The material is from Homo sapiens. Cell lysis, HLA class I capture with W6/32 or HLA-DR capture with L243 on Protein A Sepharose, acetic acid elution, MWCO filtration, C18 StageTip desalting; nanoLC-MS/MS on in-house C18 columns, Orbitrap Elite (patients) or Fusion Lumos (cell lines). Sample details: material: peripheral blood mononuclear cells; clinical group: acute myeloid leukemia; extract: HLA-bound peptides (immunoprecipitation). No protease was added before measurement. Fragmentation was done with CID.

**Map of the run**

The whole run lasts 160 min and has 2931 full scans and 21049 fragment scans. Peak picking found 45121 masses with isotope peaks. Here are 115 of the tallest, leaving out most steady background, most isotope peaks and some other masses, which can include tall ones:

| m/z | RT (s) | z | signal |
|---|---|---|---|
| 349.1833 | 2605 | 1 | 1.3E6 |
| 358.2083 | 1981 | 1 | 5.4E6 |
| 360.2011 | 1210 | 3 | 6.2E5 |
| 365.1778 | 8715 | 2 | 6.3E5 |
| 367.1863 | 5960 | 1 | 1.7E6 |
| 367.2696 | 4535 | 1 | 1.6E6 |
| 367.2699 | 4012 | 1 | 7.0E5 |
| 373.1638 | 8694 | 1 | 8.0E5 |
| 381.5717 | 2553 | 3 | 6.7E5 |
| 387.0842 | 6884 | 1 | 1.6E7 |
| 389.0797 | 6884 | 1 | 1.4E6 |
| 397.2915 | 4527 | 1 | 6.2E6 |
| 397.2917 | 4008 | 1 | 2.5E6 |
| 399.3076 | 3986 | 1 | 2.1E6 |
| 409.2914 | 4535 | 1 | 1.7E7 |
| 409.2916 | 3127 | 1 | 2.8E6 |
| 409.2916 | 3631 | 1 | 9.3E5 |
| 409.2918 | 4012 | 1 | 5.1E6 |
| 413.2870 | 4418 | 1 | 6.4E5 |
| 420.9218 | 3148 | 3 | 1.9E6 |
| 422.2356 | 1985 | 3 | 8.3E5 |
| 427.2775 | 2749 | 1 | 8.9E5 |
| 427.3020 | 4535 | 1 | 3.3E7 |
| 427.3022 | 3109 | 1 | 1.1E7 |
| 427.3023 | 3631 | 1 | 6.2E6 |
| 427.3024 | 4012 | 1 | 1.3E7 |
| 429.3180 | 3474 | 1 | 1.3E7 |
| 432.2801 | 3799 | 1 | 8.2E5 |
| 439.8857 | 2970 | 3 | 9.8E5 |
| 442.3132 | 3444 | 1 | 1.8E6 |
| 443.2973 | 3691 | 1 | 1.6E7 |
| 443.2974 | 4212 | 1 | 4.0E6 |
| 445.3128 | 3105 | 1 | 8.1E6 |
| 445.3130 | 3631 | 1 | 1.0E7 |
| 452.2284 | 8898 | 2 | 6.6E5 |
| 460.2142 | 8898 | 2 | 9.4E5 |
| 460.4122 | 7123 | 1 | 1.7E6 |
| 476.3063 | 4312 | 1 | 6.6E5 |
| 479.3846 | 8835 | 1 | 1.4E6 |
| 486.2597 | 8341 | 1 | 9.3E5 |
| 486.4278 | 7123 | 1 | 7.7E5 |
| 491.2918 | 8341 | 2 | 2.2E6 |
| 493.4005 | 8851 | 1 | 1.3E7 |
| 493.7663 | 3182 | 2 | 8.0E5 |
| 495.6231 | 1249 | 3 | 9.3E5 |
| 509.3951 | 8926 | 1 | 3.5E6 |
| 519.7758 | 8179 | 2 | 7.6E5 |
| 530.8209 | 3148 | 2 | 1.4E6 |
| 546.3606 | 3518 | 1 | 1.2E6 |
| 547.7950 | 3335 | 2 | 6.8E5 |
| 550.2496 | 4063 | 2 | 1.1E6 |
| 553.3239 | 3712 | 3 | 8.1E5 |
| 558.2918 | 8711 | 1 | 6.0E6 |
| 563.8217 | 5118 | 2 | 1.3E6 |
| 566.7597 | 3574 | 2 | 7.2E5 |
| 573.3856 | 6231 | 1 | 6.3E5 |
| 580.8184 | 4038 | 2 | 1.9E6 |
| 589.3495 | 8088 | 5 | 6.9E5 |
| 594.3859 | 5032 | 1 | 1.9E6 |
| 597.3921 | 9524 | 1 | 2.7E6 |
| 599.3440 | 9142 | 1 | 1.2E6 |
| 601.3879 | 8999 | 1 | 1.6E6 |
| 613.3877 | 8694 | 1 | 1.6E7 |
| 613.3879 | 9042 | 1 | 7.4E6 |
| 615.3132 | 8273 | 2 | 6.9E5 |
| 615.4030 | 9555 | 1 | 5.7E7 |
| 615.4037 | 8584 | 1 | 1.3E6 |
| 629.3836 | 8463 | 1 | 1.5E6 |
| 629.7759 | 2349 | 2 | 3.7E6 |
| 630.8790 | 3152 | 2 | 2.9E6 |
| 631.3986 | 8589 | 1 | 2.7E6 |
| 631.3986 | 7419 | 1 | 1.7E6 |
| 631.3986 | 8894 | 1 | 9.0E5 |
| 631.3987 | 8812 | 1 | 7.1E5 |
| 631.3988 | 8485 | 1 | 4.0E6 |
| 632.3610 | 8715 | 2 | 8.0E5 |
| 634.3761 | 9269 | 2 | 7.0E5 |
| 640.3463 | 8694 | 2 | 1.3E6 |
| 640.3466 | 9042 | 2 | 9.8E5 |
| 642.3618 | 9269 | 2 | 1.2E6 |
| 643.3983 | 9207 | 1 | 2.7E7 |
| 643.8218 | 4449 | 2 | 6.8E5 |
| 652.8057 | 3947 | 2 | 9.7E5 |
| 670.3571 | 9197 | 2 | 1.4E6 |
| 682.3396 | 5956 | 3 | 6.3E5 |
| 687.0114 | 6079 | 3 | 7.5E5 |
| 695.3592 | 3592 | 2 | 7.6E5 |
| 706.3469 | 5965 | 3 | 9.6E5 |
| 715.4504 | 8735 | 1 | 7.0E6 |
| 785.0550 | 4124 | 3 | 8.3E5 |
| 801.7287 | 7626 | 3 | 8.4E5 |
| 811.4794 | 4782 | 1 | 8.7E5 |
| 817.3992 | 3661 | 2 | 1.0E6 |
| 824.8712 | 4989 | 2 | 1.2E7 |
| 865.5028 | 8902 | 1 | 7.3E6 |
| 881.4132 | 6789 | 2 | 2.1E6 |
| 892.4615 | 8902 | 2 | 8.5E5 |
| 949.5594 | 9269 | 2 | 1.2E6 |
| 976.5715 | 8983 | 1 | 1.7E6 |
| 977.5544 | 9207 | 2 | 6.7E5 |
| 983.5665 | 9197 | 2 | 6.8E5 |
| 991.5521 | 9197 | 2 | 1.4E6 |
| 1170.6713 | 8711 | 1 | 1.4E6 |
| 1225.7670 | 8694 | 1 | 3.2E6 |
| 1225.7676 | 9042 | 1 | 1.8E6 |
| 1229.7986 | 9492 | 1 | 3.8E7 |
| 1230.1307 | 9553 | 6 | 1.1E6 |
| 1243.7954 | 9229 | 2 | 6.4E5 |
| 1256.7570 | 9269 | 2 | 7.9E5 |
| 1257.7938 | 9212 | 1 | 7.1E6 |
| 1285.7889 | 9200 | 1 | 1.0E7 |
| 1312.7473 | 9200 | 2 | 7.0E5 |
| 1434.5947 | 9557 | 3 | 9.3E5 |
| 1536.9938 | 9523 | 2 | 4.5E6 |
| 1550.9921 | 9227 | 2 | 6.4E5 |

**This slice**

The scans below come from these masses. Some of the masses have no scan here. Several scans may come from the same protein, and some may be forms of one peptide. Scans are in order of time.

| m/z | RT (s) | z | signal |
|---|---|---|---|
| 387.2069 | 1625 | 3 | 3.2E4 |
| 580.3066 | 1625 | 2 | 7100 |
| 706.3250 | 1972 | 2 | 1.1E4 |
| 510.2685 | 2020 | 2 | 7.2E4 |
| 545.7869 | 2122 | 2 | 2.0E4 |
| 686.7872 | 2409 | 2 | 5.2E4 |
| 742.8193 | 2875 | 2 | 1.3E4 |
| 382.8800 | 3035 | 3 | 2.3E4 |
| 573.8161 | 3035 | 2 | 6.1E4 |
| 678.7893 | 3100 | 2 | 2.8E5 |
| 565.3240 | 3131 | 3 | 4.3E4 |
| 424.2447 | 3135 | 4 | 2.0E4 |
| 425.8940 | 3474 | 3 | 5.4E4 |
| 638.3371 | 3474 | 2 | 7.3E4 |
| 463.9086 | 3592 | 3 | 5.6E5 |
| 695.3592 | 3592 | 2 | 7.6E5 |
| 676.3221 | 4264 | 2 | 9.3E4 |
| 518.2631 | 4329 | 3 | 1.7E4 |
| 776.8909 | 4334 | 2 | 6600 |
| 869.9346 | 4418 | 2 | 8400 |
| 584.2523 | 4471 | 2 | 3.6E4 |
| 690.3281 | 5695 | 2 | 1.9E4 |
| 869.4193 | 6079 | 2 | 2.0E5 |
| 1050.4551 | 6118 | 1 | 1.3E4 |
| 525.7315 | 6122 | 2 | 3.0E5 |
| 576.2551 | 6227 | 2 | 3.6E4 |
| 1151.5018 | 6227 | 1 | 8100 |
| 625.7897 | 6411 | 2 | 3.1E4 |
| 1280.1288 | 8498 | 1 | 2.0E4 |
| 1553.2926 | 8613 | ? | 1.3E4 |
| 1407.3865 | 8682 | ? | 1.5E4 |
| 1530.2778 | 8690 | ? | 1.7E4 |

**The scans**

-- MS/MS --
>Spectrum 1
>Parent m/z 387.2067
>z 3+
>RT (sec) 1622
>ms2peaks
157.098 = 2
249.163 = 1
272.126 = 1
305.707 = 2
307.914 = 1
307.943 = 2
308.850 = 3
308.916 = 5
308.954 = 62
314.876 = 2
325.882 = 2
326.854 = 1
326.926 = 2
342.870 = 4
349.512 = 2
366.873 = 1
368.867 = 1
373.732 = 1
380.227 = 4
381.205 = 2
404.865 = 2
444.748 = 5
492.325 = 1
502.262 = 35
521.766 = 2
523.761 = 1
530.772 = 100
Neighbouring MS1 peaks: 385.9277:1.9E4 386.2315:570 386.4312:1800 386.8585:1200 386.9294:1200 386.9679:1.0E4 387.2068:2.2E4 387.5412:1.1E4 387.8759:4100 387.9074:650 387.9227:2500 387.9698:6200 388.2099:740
Leading candidate: VGDEAQSKRGI, 90%
Protein: Actin, cytoplasmic 1 (ACTB, P60709) (or a close relative)
Assignments: 157.098 is b2 | 272.126 is b3 | 380.227 is y7++ | 381.205 is p-H2O+++ | 444.748 is y8++ | 502.262 is y9++ | 521.766 is y10-H2O++ | 530.772 is y10++

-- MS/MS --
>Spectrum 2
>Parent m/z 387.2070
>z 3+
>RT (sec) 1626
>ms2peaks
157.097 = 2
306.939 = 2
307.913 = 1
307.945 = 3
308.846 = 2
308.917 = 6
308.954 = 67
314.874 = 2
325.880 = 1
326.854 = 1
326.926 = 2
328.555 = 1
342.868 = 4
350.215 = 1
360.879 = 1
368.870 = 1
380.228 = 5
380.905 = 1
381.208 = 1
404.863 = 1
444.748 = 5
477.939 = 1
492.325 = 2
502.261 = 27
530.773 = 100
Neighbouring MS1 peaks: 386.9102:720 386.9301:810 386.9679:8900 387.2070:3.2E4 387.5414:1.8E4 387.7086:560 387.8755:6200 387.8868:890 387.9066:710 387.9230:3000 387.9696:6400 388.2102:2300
The same precursor as scan 1 and at about the same time. Recurring here: scan 1's b2, y7++, y8++, y9++ and y10++.
Leading candidate: VGDEAQSKRGI, 90%
Protein: Actin, cytoplasmic 1 (ACTB, P60709) (or a close relative)
Assignments: 157.097 is b2 | 380.228 is y7++ | 444.748 is y8++ | 502.261 is y9++ | 530.773 is y10++

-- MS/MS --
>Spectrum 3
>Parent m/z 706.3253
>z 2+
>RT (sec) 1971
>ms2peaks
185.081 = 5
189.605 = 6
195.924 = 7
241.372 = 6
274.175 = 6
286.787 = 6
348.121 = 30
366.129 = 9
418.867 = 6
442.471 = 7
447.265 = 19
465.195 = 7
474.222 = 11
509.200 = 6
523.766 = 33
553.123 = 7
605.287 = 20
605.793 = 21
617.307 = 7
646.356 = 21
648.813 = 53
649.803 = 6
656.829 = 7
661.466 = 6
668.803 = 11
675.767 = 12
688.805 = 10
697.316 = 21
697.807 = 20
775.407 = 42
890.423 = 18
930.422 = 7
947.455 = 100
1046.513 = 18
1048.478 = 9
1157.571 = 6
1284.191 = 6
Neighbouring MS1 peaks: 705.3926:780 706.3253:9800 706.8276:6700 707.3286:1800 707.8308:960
Leading candidate: DSYVGDEAQSKRG, 99%
Protein: Actin, cytoplasmic 1 (ACTB, P60709) (or a close relative)
Assignments: 348.121 is b3-H2O | 366.129 is b3 | 447.265 is y4 | 465.195 is b4 | 474.222 is y9++ | 523.766 is y10++ | 605.287 is y11++ | 605.793 is y11++ M+1 | 646.356 is y6 | 648.813 is y12++ | 668.803 is b12++ | 697.316 is p-H2O++ | 697.807 is p-NH3++ | 775.407 is y7 | 890.423 is y8 | 930.422 is y9-NH3 | 947.455 is y9 | 1046.513 is y10

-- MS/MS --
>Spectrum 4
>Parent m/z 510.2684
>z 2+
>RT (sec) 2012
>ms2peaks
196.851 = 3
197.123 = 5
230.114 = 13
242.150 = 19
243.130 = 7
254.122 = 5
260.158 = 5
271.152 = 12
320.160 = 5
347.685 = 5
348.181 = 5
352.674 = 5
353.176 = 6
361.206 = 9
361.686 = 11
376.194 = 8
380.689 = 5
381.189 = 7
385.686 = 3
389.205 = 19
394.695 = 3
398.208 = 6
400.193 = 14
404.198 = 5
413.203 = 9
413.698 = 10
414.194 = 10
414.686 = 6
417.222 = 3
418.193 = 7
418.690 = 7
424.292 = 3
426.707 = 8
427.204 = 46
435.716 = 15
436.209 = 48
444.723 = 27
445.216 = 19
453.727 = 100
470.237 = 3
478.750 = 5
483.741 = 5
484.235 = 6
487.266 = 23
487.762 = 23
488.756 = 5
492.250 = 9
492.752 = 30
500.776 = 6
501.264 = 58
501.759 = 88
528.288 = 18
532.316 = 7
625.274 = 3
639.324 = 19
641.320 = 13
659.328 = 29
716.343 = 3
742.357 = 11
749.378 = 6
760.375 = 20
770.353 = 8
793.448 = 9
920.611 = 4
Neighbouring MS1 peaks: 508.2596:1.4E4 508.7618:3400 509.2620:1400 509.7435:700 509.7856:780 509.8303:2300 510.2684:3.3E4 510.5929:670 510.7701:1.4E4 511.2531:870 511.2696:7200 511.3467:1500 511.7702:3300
Leading candidate: NREKMTQI, 99%
Protein: Actin, cytoplasmic 1 (ACTB, P60709) (or a close relative)
Assignments: 230.114 is int. TQ | 242.150 is y2-H2O | 243.130 is y2-NH3 | 254.122 is b2-NH3 | 260.158 is y2 | 271.152 is b2 | 361.206 is y3 | 380.689 is b6++ | 400.193 is b3 | 435.716 is b7-H2O++ | 436.209 is b7-NH3++ | 444.723 is b7++ | 492.250 is y4 | 501.264 is p-H2O++ | 501.759 is p-NH3++ | 528.288 is b4 | 641.320 is b5-H2O | 659.328 is b5 | 742.357 is b6-H2O | 749.378 is y6 | 760.375 is b6

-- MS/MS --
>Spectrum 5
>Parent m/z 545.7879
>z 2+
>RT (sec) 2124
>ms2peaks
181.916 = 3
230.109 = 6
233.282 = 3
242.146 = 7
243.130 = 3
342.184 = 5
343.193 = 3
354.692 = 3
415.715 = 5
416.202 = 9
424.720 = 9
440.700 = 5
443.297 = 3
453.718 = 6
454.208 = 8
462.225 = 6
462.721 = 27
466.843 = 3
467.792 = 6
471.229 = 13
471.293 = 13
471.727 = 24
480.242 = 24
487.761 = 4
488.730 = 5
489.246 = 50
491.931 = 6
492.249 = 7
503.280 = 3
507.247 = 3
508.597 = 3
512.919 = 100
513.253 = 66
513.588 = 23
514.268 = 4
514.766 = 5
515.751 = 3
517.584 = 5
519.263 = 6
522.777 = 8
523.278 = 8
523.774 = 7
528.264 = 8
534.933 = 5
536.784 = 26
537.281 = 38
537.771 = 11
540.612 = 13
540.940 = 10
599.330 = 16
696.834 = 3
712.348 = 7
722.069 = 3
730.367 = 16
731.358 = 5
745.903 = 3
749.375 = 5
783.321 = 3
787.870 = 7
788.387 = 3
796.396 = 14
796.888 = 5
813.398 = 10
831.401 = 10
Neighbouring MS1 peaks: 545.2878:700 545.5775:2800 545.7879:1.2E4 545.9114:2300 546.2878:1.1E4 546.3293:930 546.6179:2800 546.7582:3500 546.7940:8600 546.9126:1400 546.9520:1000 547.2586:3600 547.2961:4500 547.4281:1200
Relative to scan 4, this peptide measures about 71.04 Da heavier. Shared peaks include that scan's y4 and y6. Shifted by that mass: that scan's b2 to 342.184 (b3 here), b3 to 471.229 (b4 here), b4 to 599.330 (b5 here), b5 to 730.367 (b6 here), b6 to 831.401 (b7 here).
Leading candidate: ANREKMTQI, 99%
Protein: Actin, cytoplasmic 1 (ACTB, P60709) (or a close relative)
Assignments: 243.130 is y2-NH3 | 342.184 is b3 | 343.193 is y3-H2O | 454.208 is b4-NH3 | 471.229 is b4 | 471.727 is b8-NH3++ | 480.242 is b8++ | 489.246 is int. KMTQ | 492.249 is y4 | 536.784 is p-H2O++ | 537.281 is p-NH3++ | 599.330 is b5 | 712.348 is b6-H2O | 730.367 is b6 | 749.375 is y6 | 813.398 is b7-H2O | 831.401 is b7

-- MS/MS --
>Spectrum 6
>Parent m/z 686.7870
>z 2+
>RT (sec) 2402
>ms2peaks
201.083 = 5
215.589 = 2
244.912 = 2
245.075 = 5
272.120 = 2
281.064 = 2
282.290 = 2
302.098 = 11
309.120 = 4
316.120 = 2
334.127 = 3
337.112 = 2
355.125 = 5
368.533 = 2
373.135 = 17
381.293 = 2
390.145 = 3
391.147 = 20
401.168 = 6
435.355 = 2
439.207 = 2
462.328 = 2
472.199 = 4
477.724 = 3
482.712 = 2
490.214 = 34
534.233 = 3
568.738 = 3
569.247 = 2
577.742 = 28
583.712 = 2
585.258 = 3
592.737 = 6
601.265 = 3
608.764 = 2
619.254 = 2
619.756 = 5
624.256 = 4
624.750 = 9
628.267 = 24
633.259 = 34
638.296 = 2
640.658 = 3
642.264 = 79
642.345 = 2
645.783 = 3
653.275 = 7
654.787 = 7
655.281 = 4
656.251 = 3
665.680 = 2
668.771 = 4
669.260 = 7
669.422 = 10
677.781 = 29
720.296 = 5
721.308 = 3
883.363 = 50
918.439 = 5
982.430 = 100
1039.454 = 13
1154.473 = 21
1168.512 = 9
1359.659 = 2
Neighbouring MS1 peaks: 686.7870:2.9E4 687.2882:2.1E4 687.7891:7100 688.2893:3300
Leading candidate: GM[Oxidation]GQKDSYVGDEA, 99%
Protein: Actin, cytoplasmic 1 (ACTB, P60709) (or a close relative)
Assignments: 201.083 is y2-H2O | 245.075 is int. DE | 302.098 is int. GDE | 316.120 is y3-H2O | 334.127 is y3 | 373.135 is y4-H2O | 390.145 is b4 | 391.147 is y4 | 401.168 is int. VGDE | 472.199 is y5-H2O | 482.712 is b9-H2O++ | 490.214 is y5 | 568.738 is b11-H2O++ | 577.742 is b11++ | 633.259 is b6 | 642.264 is b12++ | 653.275 is y6 | 654.787 is p-CH4SO++ | 677.781 is p-H2O++ | 720.296 is b7 | 883.363 is b8 | 982.430 is b9 | 1039.454 is b10 | 1154.473 is b11 | 1168.512 is y11

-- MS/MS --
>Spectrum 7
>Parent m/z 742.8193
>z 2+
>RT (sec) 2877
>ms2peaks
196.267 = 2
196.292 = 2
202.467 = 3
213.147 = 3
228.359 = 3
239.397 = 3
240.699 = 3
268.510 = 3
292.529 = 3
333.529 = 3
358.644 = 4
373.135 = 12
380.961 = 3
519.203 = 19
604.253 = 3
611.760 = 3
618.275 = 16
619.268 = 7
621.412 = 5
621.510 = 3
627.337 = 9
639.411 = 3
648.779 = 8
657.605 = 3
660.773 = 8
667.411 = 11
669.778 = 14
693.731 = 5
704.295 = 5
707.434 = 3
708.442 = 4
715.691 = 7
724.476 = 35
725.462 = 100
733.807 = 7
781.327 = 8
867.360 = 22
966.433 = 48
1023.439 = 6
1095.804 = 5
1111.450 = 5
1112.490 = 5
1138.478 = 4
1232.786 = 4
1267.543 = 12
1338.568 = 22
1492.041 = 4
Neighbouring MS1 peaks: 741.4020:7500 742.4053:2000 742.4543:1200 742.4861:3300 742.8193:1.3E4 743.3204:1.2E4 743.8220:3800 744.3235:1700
Leading candidate: GMGQKDSYVGDEAQ, 99%
Protein: Actin, cytoplasmic 1 (ACTB, P60709) (or a close relative)
Assignments: 373.135 is int. GDEA | 519.203 is y5 | 611.760 is y11-NH3++ | 618.275 is y6 | 648.779 is y12++ | 660.773 is b13-H2O++ | 669.778 is b13++ | 704.295 is b7 | 733.807 is p-H2O++ | 781.327 is y7 | 867.360 is b8 | 966.433 is b9 | 1023.439 is b10 | 1138.478 is b11 | 1267.543 is b12 | 1338.568 is b13

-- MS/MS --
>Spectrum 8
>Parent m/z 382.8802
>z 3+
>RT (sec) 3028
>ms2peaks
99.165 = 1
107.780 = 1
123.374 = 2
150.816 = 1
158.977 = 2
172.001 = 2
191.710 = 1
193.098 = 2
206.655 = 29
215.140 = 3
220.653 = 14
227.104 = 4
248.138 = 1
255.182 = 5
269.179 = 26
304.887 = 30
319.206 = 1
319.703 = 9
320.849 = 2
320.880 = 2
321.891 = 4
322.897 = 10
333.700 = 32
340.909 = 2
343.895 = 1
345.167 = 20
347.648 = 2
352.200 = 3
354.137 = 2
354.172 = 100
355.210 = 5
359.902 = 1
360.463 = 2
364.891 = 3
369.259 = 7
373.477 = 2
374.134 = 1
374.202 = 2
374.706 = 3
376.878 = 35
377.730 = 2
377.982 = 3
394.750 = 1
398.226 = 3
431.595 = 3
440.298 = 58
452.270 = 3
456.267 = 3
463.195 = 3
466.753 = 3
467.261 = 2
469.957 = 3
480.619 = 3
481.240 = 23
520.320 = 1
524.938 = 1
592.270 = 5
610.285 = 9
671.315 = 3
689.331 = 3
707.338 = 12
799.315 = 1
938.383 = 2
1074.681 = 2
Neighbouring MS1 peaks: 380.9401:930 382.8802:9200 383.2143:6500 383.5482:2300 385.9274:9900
Leading candidate: LRVAPEEHPV, 99%
Protein: Actin, cytoplasmic 1 (ACTB, P60709) (or a close relative)
Assignments: 215.140 is y2 | 220.653 is b4++ | 227.104 is int. PE | 269.179 is b5++ | 333.700 is b6++ | 345.167 is y6-H2O++ | 352.200 is y3 | 354.172 is y6++ | 369.259 is b3 | 376.878 is p-H2O+++ | 398.226 is b7++ | 440.298 is b4 | 466.753 is b8++ | 481.240 is y4 | 520.320 is b5-NH3 | 592.270 is y5-H2O | 610.285 is y5 | 689.331 is y6-H2O | 707.338 is y6

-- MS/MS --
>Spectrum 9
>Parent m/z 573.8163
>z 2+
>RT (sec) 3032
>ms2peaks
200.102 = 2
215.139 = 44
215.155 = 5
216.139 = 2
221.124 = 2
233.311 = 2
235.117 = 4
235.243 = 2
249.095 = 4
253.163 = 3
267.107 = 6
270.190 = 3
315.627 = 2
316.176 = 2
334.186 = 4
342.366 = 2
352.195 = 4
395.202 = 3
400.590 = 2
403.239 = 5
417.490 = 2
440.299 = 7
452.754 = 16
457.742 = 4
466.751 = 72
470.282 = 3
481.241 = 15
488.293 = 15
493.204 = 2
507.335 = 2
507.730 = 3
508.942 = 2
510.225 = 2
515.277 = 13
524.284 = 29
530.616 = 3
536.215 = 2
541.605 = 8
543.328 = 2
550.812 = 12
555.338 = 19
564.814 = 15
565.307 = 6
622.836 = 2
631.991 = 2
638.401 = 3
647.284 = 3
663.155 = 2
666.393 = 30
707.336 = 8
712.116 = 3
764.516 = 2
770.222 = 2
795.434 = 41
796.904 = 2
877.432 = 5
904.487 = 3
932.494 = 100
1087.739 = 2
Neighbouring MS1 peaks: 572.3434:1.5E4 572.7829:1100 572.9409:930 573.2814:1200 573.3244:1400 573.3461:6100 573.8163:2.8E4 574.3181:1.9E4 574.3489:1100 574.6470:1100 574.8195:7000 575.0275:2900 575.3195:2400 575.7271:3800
The same neutral mass as scan 8, at another charge and at about the same time. Recurring here: scan 8's b4, b8++, y2, y3, y4 and y6.
Leading candidate: LRVAPEEHPV, 99%
Protein: Actin, cytoplasmic 1 (ACTB, P60709) (or a close relative)
Assignments: 215.139 is y2 | 235.117 is int. HP | 253.163 is b2-NH3 | 267.107 is int. EH | 270.190 is b2 | 334.186 is y3-H2O | 352.195 is y3 | 440.299 is b4 | 457.742 is b8-H2O++ | 466.751 is b8++ | 481.241 is y4 | 493.204 is int. PEEH | 515.277 is b9++ | 564.814 is p-H2O++ | 565.307 is p-NH3++ | 638.401 is a6 | 666.393 is b6 | 707.336 is y6 | 795.434 is b7 | 932.494 is b8

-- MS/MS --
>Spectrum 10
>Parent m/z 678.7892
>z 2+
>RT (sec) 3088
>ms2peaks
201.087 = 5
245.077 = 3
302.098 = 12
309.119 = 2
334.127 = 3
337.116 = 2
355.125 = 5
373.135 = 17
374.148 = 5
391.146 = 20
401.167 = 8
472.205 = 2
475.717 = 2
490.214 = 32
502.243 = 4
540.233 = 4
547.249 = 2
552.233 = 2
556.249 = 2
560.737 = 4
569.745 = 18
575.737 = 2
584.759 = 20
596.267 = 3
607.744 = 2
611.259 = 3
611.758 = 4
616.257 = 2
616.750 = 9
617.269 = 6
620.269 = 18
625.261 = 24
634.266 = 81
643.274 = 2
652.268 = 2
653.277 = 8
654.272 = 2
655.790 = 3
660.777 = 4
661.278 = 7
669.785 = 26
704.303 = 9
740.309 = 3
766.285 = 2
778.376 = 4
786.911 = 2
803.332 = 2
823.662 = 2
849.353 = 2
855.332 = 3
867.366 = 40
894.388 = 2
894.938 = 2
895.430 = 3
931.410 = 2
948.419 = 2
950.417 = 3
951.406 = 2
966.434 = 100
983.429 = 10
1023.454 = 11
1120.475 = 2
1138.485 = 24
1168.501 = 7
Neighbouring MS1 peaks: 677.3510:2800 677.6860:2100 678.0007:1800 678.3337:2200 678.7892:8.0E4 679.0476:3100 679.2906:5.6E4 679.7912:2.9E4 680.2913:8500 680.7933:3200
Compared with scan 6, this peptide measures about 16.00 Da lighter. The peaks in common include that scan's y3, y4, y5, y6 and y11. Moved by the same mass: that scan's b4 to 374.148, b6 to 617.269, b7 to 704.303, b8 to 867.366, b9 to 966.434.
Leading candidate: GMGQKDSYVGDEA, 99%
Protein: Actin, cytoplasmic 1 (ACTB, P60709) (or a close relative)
Assignments: 201.087 is y2-H2O | 245.077 is int. DE | 302.098 is int. GDE | 334.127 is y3 | 373.135 is y4-H2O | 374.148 is b4 | 391.146 is y4 | 401.167 is int. VGDE | 472.205 is y5-H2O | 490.214 is y5 | 502.243 is b5 | 556.249 is y10++ | 560.737 is b11-H2O++ | 569.745 is b11++ | 584.759 is y11++ | 617.269 is b6 | 625.261 is b12-H2O++ | 634.266 is b12++ | 653.277 is y6 | 669.785 is p-H2O++ | 704.303 is b7 | 740.309 is y7 | 849.353 is b8-H2O | 855.332 is y8 | 867.366 is b8 | 948.419 is b9-H2O | 966.434 is b9 | 983.429 is y9 | 1023.454 is b10 | 1120.475 is b11-H2O | 1138.485 is b11 | 1168.501 is y11

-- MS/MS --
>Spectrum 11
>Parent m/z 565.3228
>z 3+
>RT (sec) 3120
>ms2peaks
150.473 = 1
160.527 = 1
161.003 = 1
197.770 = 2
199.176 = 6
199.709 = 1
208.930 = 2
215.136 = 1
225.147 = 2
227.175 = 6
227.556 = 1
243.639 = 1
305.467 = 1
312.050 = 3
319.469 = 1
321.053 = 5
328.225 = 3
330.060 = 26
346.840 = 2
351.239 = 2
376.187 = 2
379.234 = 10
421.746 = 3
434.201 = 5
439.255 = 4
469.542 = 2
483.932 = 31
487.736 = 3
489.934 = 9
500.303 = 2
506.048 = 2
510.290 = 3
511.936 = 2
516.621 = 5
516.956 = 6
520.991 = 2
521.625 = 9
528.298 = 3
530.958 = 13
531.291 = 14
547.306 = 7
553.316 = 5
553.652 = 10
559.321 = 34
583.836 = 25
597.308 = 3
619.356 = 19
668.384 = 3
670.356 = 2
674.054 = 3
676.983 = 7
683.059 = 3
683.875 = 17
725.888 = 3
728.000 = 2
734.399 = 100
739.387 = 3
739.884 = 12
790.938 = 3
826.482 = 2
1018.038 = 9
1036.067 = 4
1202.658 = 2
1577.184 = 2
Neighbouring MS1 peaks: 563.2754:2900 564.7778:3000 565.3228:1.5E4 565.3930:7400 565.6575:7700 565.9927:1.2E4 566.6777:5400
Leading candidate: LLTEAPLNPKANREK, 90%
Protein: Actin, cytoplasmic 1 (ACTB, P60709) (or a close relative)
Assignments: 227.175 is b2 | 328.225 is b3 | 421.746 is y7++ | 439.255 is b4-H2O | 489.934 is y13+++ | 510.290 is b5-H2O | 528.298 is b5 | 559.321 is p-H2O+++ | 583.836 is y10++ | 619.356 is y11++ | 683.875 is y12++ | 725.888 is y13-NH3++ | 734.399 is y13++ | 790.938 is y14++

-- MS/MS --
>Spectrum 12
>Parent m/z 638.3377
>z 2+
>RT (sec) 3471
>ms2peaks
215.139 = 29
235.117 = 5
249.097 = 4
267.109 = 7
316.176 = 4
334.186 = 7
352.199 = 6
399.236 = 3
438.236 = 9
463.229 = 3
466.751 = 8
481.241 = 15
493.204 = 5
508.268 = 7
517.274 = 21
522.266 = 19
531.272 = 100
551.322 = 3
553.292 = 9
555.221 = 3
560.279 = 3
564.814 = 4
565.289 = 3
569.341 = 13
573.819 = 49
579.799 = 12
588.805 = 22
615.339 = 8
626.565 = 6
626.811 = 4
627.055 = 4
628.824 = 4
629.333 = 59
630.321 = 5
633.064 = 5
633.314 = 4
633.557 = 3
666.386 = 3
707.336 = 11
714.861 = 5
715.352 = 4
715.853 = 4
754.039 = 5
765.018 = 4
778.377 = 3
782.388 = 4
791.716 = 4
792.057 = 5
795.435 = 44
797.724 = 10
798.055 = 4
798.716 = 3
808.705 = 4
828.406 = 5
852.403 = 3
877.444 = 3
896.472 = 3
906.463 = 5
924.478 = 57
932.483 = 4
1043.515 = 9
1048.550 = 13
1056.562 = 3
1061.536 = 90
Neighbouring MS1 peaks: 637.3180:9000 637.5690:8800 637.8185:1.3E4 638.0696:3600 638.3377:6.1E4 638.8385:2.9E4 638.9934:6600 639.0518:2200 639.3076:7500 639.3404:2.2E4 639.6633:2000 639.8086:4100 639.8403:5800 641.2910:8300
Relative to scan 8, this peptide measures about 129.04 Da heavier. Shared peaks include scan 8's y2, y3, y4 and y6. Shifted by that mass, divided by the ion's charge: scan 8's b4 to 569.341 (b5 here), b8++ to 531.272 (b9++ here).
Leading candidate: ELRVAPEEHPV, 99%
Protein: Actin, cytoplasmic 1 (ACTB, P60709) (or a close relative)
Assignments: 215.139 is y2 | 249.097 is int. EH-H2O | 267.109 is int. EH | 334.186 is y3-H2O | 352.199 is y3 | 399.236 is b3 | 463.229 is y4-H2O | 481.241 is y4 | 493.204 is int. PEEH | 508.268 is y9-H2O++ | 517.274 is y9++ | 522.266 is b9-H2O++ | 531.272 is b9++ | 564.814 is y10-H2O++ | 569.341 is b5 | 573.819 is y10++ | 579.799 is b10++ | 629.333 is p-H2O++ | 707.336 is y6 | 778.377 is y7 | 795.435 is b7 | 877.444 is y8 | 906.463 is b8-H2O | 924.478 is b8 | 1061.536 is b9

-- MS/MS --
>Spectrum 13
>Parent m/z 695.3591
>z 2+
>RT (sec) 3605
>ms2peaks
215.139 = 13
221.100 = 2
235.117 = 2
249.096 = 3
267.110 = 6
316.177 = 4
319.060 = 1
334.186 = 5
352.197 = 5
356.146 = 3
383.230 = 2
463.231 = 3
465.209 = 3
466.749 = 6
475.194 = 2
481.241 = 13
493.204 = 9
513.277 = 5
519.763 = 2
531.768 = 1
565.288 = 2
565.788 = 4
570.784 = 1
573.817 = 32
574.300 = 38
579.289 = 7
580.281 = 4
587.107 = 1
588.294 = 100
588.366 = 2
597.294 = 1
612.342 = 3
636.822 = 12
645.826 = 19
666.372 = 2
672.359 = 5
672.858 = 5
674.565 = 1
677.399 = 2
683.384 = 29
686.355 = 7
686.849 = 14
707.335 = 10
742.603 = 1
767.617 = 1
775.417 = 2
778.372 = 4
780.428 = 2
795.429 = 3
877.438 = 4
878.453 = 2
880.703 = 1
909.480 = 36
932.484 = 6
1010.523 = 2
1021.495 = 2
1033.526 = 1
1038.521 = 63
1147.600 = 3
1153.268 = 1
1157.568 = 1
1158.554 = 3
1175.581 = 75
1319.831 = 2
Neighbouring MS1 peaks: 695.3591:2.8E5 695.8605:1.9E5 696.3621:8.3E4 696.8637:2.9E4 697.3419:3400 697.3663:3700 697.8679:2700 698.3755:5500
Compared with scan 12, the neutral mass is about 114.04 Da heavier. Recurring here: scan 12's y2, y3, y4, y6, y7, y8 and y10++. Shifted by that mass: that scan's b3 to 513.277 (b4 here), b5 to 683.384 (b6 here), b7 to 909.480 (b8 here), b8 to 1038.521 (b9 here), b9 to 1175.581 (b10 here).
Leading candidate: NELRVAPEEHPV, 99%
Protein: Actin, cytoplasmic 1 (ACTB, P60709) (or a close relative)
Assignments: 215.139 is y2 | 235.117 is int. HP | 249.096 is int. EH-H2O | 267.110 is int. EH | 334.186 is y3-H2O | 352.197 is y3 | 356.146 is int. PEE | 463.231 is y4-H2O | 481.241 is y4 | 493.204 is int. PEEH | 513.277 is b4 | 519.763 is b9++ | 573.817 is y10++ | 579.289 is b10-H2O++ | 588.294 is b10++ | 612.342 is b5 | 636.822 is b11++ | 683.384 is b6 | 686.355 is p-H2O++ | 686.849 is p-NH3++ | 707.335 is y6 | 778.372 is y7 | 780.428 is b7 | 877.438 is y8 | 909.480 is b8 | 1010.523 is a9 | 1021.495 is b9-NH3 | 1038.521 is b9 | 1157.568 is b10-H2O | 1158.554 is b10-NH3 | 1175.581 is b10

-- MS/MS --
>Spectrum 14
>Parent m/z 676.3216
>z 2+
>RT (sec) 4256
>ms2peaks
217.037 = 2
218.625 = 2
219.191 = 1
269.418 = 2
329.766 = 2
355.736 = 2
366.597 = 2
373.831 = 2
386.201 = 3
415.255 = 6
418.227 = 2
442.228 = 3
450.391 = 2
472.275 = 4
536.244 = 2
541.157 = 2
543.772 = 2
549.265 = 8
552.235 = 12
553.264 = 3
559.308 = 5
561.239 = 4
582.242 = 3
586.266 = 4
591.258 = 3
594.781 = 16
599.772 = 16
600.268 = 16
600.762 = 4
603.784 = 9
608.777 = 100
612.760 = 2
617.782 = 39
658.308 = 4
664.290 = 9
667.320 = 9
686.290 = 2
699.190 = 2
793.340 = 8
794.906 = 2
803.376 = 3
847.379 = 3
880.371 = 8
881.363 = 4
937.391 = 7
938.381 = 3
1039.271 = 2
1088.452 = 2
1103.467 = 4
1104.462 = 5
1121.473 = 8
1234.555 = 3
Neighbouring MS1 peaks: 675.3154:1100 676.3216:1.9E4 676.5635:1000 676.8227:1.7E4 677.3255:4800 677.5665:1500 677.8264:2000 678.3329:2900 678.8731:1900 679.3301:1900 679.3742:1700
Leading candidate: KQEYDESGPSIV, 99%
Protein: Actin, cytoplasmic 1 (ACTB, P60709) (or a close relative)
Assignments: 386.201 is b3 | 415.255 is y4 | 472.275 is y5 | 549.265 is b4 | 552.235 is b10-H2O++ | 559.308 is y6 | 561.239 is b10++ | 608.777 is b11-H2O++ | 617.782 is b11++ | 664.290 is b5 | 667.320 is p-H2O++ | 793.340 is b6 | 803.376 is y8 | 880.371 is b7 | 937.391 is b8 | 1103.467 is b10-H2O | 1104.462 is b10-H2O M+1 | 1121.473 is b10 | 1234.555 is b11

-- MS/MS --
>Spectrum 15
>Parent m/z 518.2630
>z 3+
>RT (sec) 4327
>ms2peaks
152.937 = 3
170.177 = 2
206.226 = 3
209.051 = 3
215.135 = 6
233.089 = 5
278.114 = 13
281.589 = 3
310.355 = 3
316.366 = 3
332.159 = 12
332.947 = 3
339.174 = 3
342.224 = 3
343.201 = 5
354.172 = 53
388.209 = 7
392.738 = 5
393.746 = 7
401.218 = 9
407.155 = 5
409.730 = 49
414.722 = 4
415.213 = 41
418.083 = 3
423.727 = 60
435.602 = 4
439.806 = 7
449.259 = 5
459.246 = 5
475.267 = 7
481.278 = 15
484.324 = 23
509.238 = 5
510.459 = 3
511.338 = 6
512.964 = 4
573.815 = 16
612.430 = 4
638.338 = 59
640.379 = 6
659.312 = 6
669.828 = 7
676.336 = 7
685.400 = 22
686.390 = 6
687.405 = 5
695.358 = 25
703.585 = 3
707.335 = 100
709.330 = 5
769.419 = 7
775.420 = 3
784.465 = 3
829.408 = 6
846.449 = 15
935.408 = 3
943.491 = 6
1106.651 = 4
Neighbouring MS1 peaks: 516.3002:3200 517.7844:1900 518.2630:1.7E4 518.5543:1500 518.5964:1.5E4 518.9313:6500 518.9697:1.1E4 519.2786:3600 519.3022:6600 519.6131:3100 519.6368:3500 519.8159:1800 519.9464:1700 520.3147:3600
Relative to scan 13, the neutral mass is about 163.06 Da heavier. Recurring here: that scan's y2, y6 and y10++. Moved by the same mass, divided by the ion's charge: scan 13's b4 to 676.336 (b5 here), b5 to 775.420 (b6 here), b6 to 846.449 (b7 here), b7 to 943.491 (b8 here), b10++ to 669.828 (b11++ here).
Leading candidate: YNELRVAPEEHPV, 95%
Protein: Actin, cytoplasmic 1 (ACTB, P60709) (or a close relative)
Assignments: 215.135 is y2 | 278.114 is b2 | 354.172 is y6++ | 388.209 is b6++ | 407.155 is b3 | 414.722 is b7-H2O++ | 415.213 is b7-NH3++ | 423.727 is b7++ | 573.815 is y10++ | 638.338 is y11++ | 659.312 is b5-NH3 | 669.828 is b11++ | 676.336 is b5 | 695.358 is y12++ | 707.335 is y6 | 775.420 is b6 | 829.408 is b7-NH3 | 846.449 is b7 | 943.491 is b8

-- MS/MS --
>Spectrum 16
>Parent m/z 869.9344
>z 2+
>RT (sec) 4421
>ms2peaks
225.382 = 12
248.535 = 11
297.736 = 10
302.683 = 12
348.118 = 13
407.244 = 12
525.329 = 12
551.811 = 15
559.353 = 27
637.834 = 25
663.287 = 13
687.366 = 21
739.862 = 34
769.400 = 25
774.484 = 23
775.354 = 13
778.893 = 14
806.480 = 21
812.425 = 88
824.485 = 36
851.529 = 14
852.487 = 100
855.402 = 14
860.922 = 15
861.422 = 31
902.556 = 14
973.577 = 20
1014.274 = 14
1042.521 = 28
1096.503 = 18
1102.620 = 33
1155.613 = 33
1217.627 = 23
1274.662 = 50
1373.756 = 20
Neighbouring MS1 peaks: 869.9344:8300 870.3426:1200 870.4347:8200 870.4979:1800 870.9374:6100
Relative to scan 3, this peptide measures about 327.22 Da heavier. Moved by the same mass: that scan's y4 to 774.484 (y7 here), y6 to 973.577 (y9 here), y7 to 1102.620 (y10 here), y8 to 1217.627 (y11 here), y9 to 1274.662 (y12 here).
Leading candidate: DSYVGDEAQSKRGILT, 99%
Protein: Actin, cytoplasmic 1 (ACTB, P60709) (or a close relative)
Assignments: 348.118 is b3-H2O | 551.811 is y10++ | 559.353 is y5 | 637.834 is y12++ | 687.366 is y13++ | 774.484 is y7 | 812.425 is y15++ | 860.922 is p-H2O++ | 861.422 is p-NH3++ | 902.556 is y8 | 973.577 is y9 | 1102.620 is y10 | 1217.627 is y11 | 1274.662 is y12 | 1373.756 is y13

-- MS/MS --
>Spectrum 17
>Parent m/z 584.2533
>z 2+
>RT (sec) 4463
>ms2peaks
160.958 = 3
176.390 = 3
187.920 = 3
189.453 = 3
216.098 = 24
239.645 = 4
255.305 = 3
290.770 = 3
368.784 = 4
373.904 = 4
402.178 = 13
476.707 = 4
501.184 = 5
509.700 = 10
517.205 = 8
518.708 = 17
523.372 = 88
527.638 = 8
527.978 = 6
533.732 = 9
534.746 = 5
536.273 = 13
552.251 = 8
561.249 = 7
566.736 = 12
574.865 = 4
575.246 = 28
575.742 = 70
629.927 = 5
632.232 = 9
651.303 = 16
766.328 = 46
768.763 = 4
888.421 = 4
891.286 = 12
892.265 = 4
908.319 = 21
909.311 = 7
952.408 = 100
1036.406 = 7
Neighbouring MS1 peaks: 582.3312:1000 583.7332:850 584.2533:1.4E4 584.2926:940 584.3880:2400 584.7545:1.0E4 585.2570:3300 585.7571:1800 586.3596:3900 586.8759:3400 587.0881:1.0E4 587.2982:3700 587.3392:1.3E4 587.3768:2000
Leading candidate: TNWDDM[Oxidation]EKI, 99%
Protein: Actin, cytoplasmic 1 (ACTB, P60709) (or a close relative)
Assignments: 216.098 is b2 | 402.178 is b3 | 476.707 is y7++ | 509.700 is b8-H2O++ | 517.205 is b4 | 518.708 is b8++ | 533.732 is y8++ | 536.273 is y4 | 552.251 is p-CH4SO++ | 575.246 is p-H2O++ | 575.742 is p-NH3++ | 632.232 is b5 | 651.303 is y5 | 766.328 is y6 | 891.286 is b7-NH3 | 908.319 is b7 | 952.408 is y7 | 1036.406 is b8

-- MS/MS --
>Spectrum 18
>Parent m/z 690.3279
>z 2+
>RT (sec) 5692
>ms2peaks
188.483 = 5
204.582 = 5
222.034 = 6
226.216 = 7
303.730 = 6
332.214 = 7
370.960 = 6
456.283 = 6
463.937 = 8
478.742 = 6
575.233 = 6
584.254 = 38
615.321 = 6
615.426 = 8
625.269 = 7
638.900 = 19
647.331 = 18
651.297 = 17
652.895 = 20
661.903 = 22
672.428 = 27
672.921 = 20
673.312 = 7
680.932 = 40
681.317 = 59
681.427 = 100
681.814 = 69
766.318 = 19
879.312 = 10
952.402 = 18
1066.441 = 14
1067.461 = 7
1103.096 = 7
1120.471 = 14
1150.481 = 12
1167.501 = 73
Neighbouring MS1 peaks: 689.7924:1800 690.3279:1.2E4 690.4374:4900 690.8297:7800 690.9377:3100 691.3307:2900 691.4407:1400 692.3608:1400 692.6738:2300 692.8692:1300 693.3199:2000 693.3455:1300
Against scan 17, the neutral mass is about 212.15 Da heavier. The peaks in common include scan 17's y5, y6 and y7. Shifted by that mass: scan 17's b7 to 1120.471 (b9 here).
Leading candidate: IVTNWDDM[Oxidation]EKI, 99%
Protein: Actin, cytoplasmic 1 (ACTB, P60709) (or a close relative)
Assignments: 575.233 is y9-H2O++ | 584.254 is y9++ | 625.269 is y10-NH3++ | 651.297 is y5 | 681.317 is p-H2O++ | 681.814 is p-NH3++ | 766.318 is y6 | 952.402 is y7 | 1066.441 is y8 | 1120.471 is b9 | 1150.481 is y9-NH3 | 1167.501 is y9

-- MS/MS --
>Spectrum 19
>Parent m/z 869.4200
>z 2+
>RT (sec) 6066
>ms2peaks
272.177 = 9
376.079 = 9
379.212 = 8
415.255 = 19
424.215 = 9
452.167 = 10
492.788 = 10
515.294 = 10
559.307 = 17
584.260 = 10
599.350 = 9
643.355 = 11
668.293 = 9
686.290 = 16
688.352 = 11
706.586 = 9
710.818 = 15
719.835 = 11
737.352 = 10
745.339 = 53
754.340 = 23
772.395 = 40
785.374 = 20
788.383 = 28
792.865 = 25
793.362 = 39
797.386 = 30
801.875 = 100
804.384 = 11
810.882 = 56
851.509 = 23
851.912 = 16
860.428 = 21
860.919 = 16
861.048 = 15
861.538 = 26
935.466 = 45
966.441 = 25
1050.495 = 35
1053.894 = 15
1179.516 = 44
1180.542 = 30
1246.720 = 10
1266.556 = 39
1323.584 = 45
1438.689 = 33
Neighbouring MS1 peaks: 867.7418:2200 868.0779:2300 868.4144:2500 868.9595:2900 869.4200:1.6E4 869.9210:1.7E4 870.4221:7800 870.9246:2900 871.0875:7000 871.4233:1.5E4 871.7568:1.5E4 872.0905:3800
Against scan 14, the neutral mass is about 386.20 Da heavier. Shared peaks include scan 14's y4 and y6. Shifted by that mass: that scan's b3 to 772.395 (b6 here), b4 to 935.466 (b7 here), b5 to 1050.495 (b8 here), b6 to 1179.516 (b9 here), b7 to 1266.556 (b10 here).
Leading candidate: WISKQEYDESGPSIV, 99%
Protein: Actin, cytoplasmic 1 (ACTB, P60709) (or a close relative)
Assignments: 272.177 is a2 | 415.255 is y4 | 515.294 is b4 | 559.307 is y6 | 643.355 is b5 | 688.352 is y7 | 710.818 is b12++ | 719.835 is y13++ | 745.339 is b13-H2O++ | 754.340 is b13++ | 772.395 is b6 | 785.374 is y8-H2O | 801.875 is b14-H2O++ | 810.882 is b14++ | 860.428 is p-H2O++ | 860.919 is p-NH3++ | 935.466 is b7 | 966.441 is y9 | 1050.495 is b8 | 1179.516 is b9 | 1266.556 is b10 | 1323.584 is b11 | 1438.689 is y13

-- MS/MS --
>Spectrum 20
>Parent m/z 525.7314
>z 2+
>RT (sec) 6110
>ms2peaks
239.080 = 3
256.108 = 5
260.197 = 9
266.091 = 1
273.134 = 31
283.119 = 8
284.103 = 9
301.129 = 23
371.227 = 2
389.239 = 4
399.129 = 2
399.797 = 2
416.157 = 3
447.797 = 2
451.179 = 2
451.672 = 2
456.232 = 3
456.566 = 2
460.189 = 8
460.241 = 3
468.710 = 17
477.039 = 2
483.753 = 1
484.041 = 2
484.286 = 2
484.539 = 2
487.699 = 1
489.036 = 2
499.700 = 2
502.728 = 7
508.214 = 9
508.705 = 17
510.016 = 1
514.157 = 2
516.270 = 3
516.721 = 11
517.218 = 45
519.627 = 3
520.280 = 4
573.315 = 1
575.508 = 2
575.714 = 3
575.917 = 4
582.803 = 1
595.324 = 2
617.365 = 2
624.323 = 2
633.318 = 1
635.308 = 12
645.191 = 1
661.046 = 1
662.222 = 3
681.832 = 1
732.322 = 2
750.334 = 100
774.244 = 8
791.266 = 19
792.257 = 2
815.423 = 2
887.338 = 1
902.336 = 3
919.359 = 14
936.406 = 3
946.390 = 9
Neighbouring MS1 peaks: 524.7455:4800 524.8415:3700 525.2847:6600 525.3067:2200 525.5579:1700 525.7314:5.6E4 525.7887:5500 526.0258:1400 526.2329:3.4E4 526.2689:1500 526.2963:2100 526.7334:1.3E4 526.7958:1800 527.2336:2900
Leading candidate: NWDDMEKI, 99%
Protein: Actin, cytoplasmic 1 (ACTB, P60709) (or a close relative)
Assignments: 260.197 is y2 | 273.134 is a2 | 283.119 is b2-H2O | 284.103 is b2-NH3 | 301.129 is b2 | 371.227 is y3-H2O | 389.239 is y3 | 399.129 is b3-NH3 | 416.157 is b3 | 451.179 is b7-H2O++ | 451.672 is b7-NH3++ | 468.710 is y7++ | 514.157 is b4-NH3 | 516.721 is p-H2O++ | 517.218 is p-NH3++ | 520.280 is y4 | 635.308 is y5 | 645.191 is b5-NH3 | 662.222 is b5 | 732.322 is y6-H2O | 750.334 is y6 | 774.244 is b6-NH3 | 791.266 is b6 | 902.336 is b7-NH3 | 919.359 is b7 | 936.406 is y7

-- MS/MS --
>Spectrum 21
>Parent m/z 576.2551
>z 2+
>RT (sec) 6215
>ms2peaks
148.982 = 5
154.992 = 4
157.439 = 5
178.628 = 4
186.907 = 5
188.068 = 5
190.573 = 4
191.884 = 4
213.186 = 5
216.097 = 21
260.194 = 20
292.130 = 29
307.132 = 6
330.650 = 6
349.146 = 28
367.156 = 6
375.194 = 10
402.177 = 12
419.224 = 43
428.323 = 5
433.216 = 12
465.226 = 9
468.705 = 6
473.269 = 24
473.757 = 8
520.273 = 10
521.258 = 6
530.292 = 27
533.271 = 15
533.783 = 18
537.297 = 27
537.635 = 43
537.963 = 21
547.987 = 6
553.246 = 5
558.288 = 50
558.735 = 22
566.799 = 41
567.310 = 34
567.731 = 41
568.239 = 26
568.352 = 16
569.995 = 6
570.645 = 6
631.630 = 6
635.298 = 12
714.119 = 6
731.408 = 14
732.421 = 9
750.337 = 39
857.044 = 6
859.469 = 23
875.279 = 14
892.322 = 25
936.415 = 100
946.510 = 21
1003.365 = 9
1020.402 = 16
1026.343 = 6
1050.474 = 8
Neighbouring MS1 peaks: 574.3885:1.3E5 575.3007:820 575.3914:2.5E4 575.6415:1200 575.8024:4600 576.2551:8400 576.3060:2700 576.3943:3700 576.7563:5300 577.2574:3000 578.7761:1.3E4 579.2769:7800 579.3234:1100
Against scan 17, this peptide measures about 16.00 Da lighter. Recurring here: scan 17's b2 and b3. Shifted by that mass: that scan's b7 to 892.322, b8 to 1020.402, y4 to 520.273, y5 to 635.298, y6 to 750.337.
Leading candidate: TNWDDMEKI, 99%
Protein: Actin, cytoplasmic 1 (ACTB, P60709) (or a close relative)
Assignments: 216.097 is b2 | 260.194 is y2 | 367.156 is y6-NH3++ | 402.177 is b3 | 468.705 is y7++ | 520.273 is y4 | 635.298 is y5 | 750.337 is y6 | 875.279 is b7-NH3 | 892.322 is b7 | 936.415 is y7 | 1003.365 is b8-NH3 | 1020.402 is b8 | 1050.474 is y8

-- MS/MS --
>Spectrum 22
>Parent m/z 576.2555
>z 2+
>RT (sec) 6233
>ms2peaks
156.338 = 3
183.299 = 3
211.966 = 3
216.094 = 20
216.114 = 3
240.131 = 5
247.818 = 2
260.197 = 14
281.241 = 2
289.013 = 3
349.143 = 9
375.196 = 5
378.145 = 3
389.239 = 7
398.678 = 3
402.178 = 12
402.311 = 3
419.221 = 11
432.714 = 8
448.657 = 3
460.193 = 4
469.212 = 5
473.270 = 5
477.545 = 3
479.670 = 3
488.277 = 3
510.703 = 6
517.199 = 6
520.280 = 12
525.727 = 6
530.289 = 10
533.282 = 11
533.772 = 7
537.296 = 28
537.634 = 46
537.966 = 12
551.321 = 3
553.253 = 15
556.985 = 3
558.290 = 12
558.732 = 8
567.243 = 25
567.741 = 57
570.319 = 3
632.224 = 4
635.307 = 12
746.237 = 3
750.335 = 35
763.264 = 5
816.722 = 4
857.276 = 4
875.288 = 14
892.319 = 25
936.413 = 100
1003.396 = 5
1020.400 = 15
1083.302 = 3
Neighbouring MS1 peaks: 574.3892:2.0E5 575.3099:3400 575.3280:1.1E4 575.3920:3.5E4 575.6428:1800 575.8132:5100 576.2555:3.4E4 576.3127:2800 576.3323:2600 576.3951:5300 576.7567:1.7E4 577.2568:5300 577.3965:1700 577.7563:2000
The same precursor as scan 21 and at about the same time. The peaks in common include scan 21's b3, b7, b8, y2, y4, y5, y6 and y7.
Leading candidate: TNWDDMEKI, 99%
Protein: Actin, cytoplasmic 1 (ACTB, P60709) (or a close relative)
Assignments: 216.094 is b2 | 260.197 is y2 | 389.239 is y3 | 402.178 is b3 | 460.193 is y7-NH3++ | 510.703 is b8++ | 517.199 is b4 | 520.280 is y4 | 525.727 is y8++ | 567.243 is p-H2O++ | 567.741 is p-NH3++ | 632.224 is b5 | 635.307 is y5 | 746.237 is b6-NH3 | 750.335 is y6 | 763.264 is b6 | 875.288 is b7-NH3 | 892.319 is b7 | 936.413 is y7 | 1003.396 is b8-NH3 | 1020.400 is b8

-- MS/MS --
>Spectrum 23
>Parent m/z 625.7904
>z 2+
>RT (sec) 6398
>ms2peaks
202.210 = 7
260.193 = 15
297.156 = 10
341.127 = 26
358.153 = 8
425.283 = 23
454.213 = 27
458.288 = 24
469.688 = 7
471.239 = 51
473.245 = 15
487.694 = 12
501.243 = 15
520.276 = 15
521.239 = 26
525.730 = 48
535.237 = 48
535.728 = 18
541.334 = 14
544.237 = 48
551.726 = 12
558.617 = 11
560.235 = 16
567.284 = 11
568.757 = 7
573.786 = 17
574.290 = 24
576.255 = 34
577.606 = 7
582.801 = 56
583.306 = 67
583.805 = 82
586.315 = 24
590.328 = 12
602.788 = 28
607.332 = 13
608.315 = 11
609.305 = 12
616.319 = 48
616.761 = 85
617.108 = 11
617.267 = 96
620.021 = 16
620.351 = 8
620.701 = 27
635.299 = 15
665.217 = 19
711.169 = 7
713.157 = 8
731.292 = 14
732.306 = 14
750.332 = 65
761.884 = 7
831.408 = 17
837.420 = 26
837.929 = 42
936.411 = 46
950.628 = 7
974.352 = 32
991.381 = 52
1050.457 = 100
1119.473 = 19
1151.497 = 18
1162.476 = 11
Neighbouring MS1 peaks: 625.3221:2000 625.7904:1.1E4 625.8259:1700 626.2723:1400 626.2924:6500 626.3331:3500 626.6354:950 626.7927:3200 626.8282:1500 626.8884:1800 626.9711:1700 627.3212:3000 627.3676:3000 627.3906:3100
Compared with scan 22, the neutral mass is about 99.07 Da heavier. Recurring here: that scan's y2, y4, y5, y6, y7 and y8++. Shifted by that mass, divided by the ion's charge: that scan's b3 to 501.243 (b4 here), b5 to 731.292 (b6 here), b7 to 991.381 (b8 here), b8 to 1119.473 (b9 here), b8++ to 560.235 (b9++ here).
Leading candidate: VTNWDDMEKI, 99%
Protein: Actin, cytoplasmic 1 (ACTB, P60709) (or a close relative)
Assignments: 260.193 is y2 | 297.156 is b3-H2O | 473.245 is a4 | 501.243 is b4 | 520.276 is y4 | 525.730 is y8++ | 551.726 is b9-NH3++ | 560.235 is b9++ | 576.255 is y9++ | 617.267 is p-NH3++ | 635.299 is y5 | 731.292 is b6 | 750.332 is y6 | 936.411 is y7 | 974.352 is b8-NH3 | 991.381 is b8 | 1050.457 is y8 | 1119.473 is b9 | 1151.497 is y9

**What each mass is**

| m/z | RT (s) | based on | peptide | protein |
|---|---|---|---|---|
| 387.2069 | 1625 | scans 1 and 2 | VGDEAQSKRGI | ACTB (or a close relative) |
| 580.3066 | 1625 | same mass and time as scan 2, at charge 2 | VGDEAQSKRGI | ACTB (or a close relative) |
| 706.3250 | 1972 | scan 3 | DSYVGDEAQSKRG | ACTB (or a close relative) |
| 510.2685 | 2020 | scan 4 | NREKMTQI | ACTB (or a close relative) |
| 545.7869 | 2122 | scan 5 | ANREKMTQI | ACTB (or a close relative) |
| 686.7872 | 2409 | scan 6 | GM[Oxidation]GQKDSYVGDEA | ACTB (or a close relative) |
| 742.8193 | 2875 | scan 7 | GMGQKDSYVGDEAQ | ACTB (or a close relative) |
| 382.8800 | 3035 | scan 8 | LRVAPEEHPV | ACTB (or a close relative) |
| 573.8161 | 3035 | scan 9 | LRVAPEEHPV | ACTB (or a close relative) |
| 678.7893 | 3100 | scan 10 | GMGQKDSYVGDEA | ACTB (or a close relative) |
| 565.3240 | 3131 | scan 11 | LLTEAPLNPKANREK | ACTB (or a close relative) |
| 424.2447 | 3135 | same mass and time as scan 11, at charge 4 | LLTEAPLNPKANREK | ACTB (or a close relative) |
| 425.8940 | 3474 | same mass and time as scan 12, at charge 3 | ELRVAPEEHPV | ACTB (or a close relative) |
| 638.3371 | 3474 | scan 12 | ELRVAPEEHPV | ACTB (or a close relative) |
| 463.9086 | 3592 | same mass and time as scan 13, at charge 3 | NELRVAPEEHPV | ACTB (or a close relative) |
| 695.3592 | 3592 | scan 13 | NELRVAPEEHPV | ACTB (or a close relative) |
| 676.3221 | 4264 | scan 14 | KQEYDESGPSIV | ACTB (or a close relative) |
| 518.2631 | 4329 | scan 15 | YNELRVAPEEHPV | ACTB (or a close relative) |
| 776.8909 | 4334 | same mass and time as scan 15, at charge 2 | YNELRVAPEEHPV | ACTB (or a close relative) |
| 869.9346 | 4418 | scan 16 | DSYVGDEAQSKRGILT | ACTB (or a close relative) |
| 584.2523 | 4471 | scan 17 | TNWDDM[Oxidation]EKI | ACTB (or a close relative) |
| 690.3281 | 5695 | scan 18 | IVTNWDDM[Oxidation]EKI | ACTB (or a close relative) |
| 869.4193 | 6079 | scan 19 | WISKQEYDESGPSIV | ACTB (or a close relative) |
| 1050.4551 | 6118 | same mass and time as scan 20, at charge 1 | NWDDMEKI | ACTB (or a close relative) |
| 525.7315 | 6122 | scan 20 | NWDDMEKI | ACTB (or a close relative) |
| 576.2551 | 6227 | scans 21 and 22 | TNWDDMEKI | ACTB (or a close relative) |
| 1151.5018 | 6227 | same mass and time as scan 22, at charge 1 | TNWDDMEKI | ACTB (or a close relative) |
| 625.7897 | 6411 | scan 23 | VTNWDDMEKI | ACTB (or a close relative) |
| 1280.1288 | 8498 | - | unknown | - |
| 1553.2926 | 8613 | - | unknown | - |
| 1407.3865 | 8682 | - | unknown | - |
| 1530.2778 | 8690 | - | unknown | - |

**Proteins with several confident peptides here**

- Scans 1, 2, 3, 4, 5, 6, 7, 8, 9, 10, 11, 12, 13, 14, 15, 16, 17, 18, 19, 20, 21, 22 and 23: 18 peptides of Actin, cytoplasmic 1 (ACTB, P60709). These scans cover residues 46-66, 75-85, 91-122 and 356-370 of its 375 residues. Each could also come from a close relative.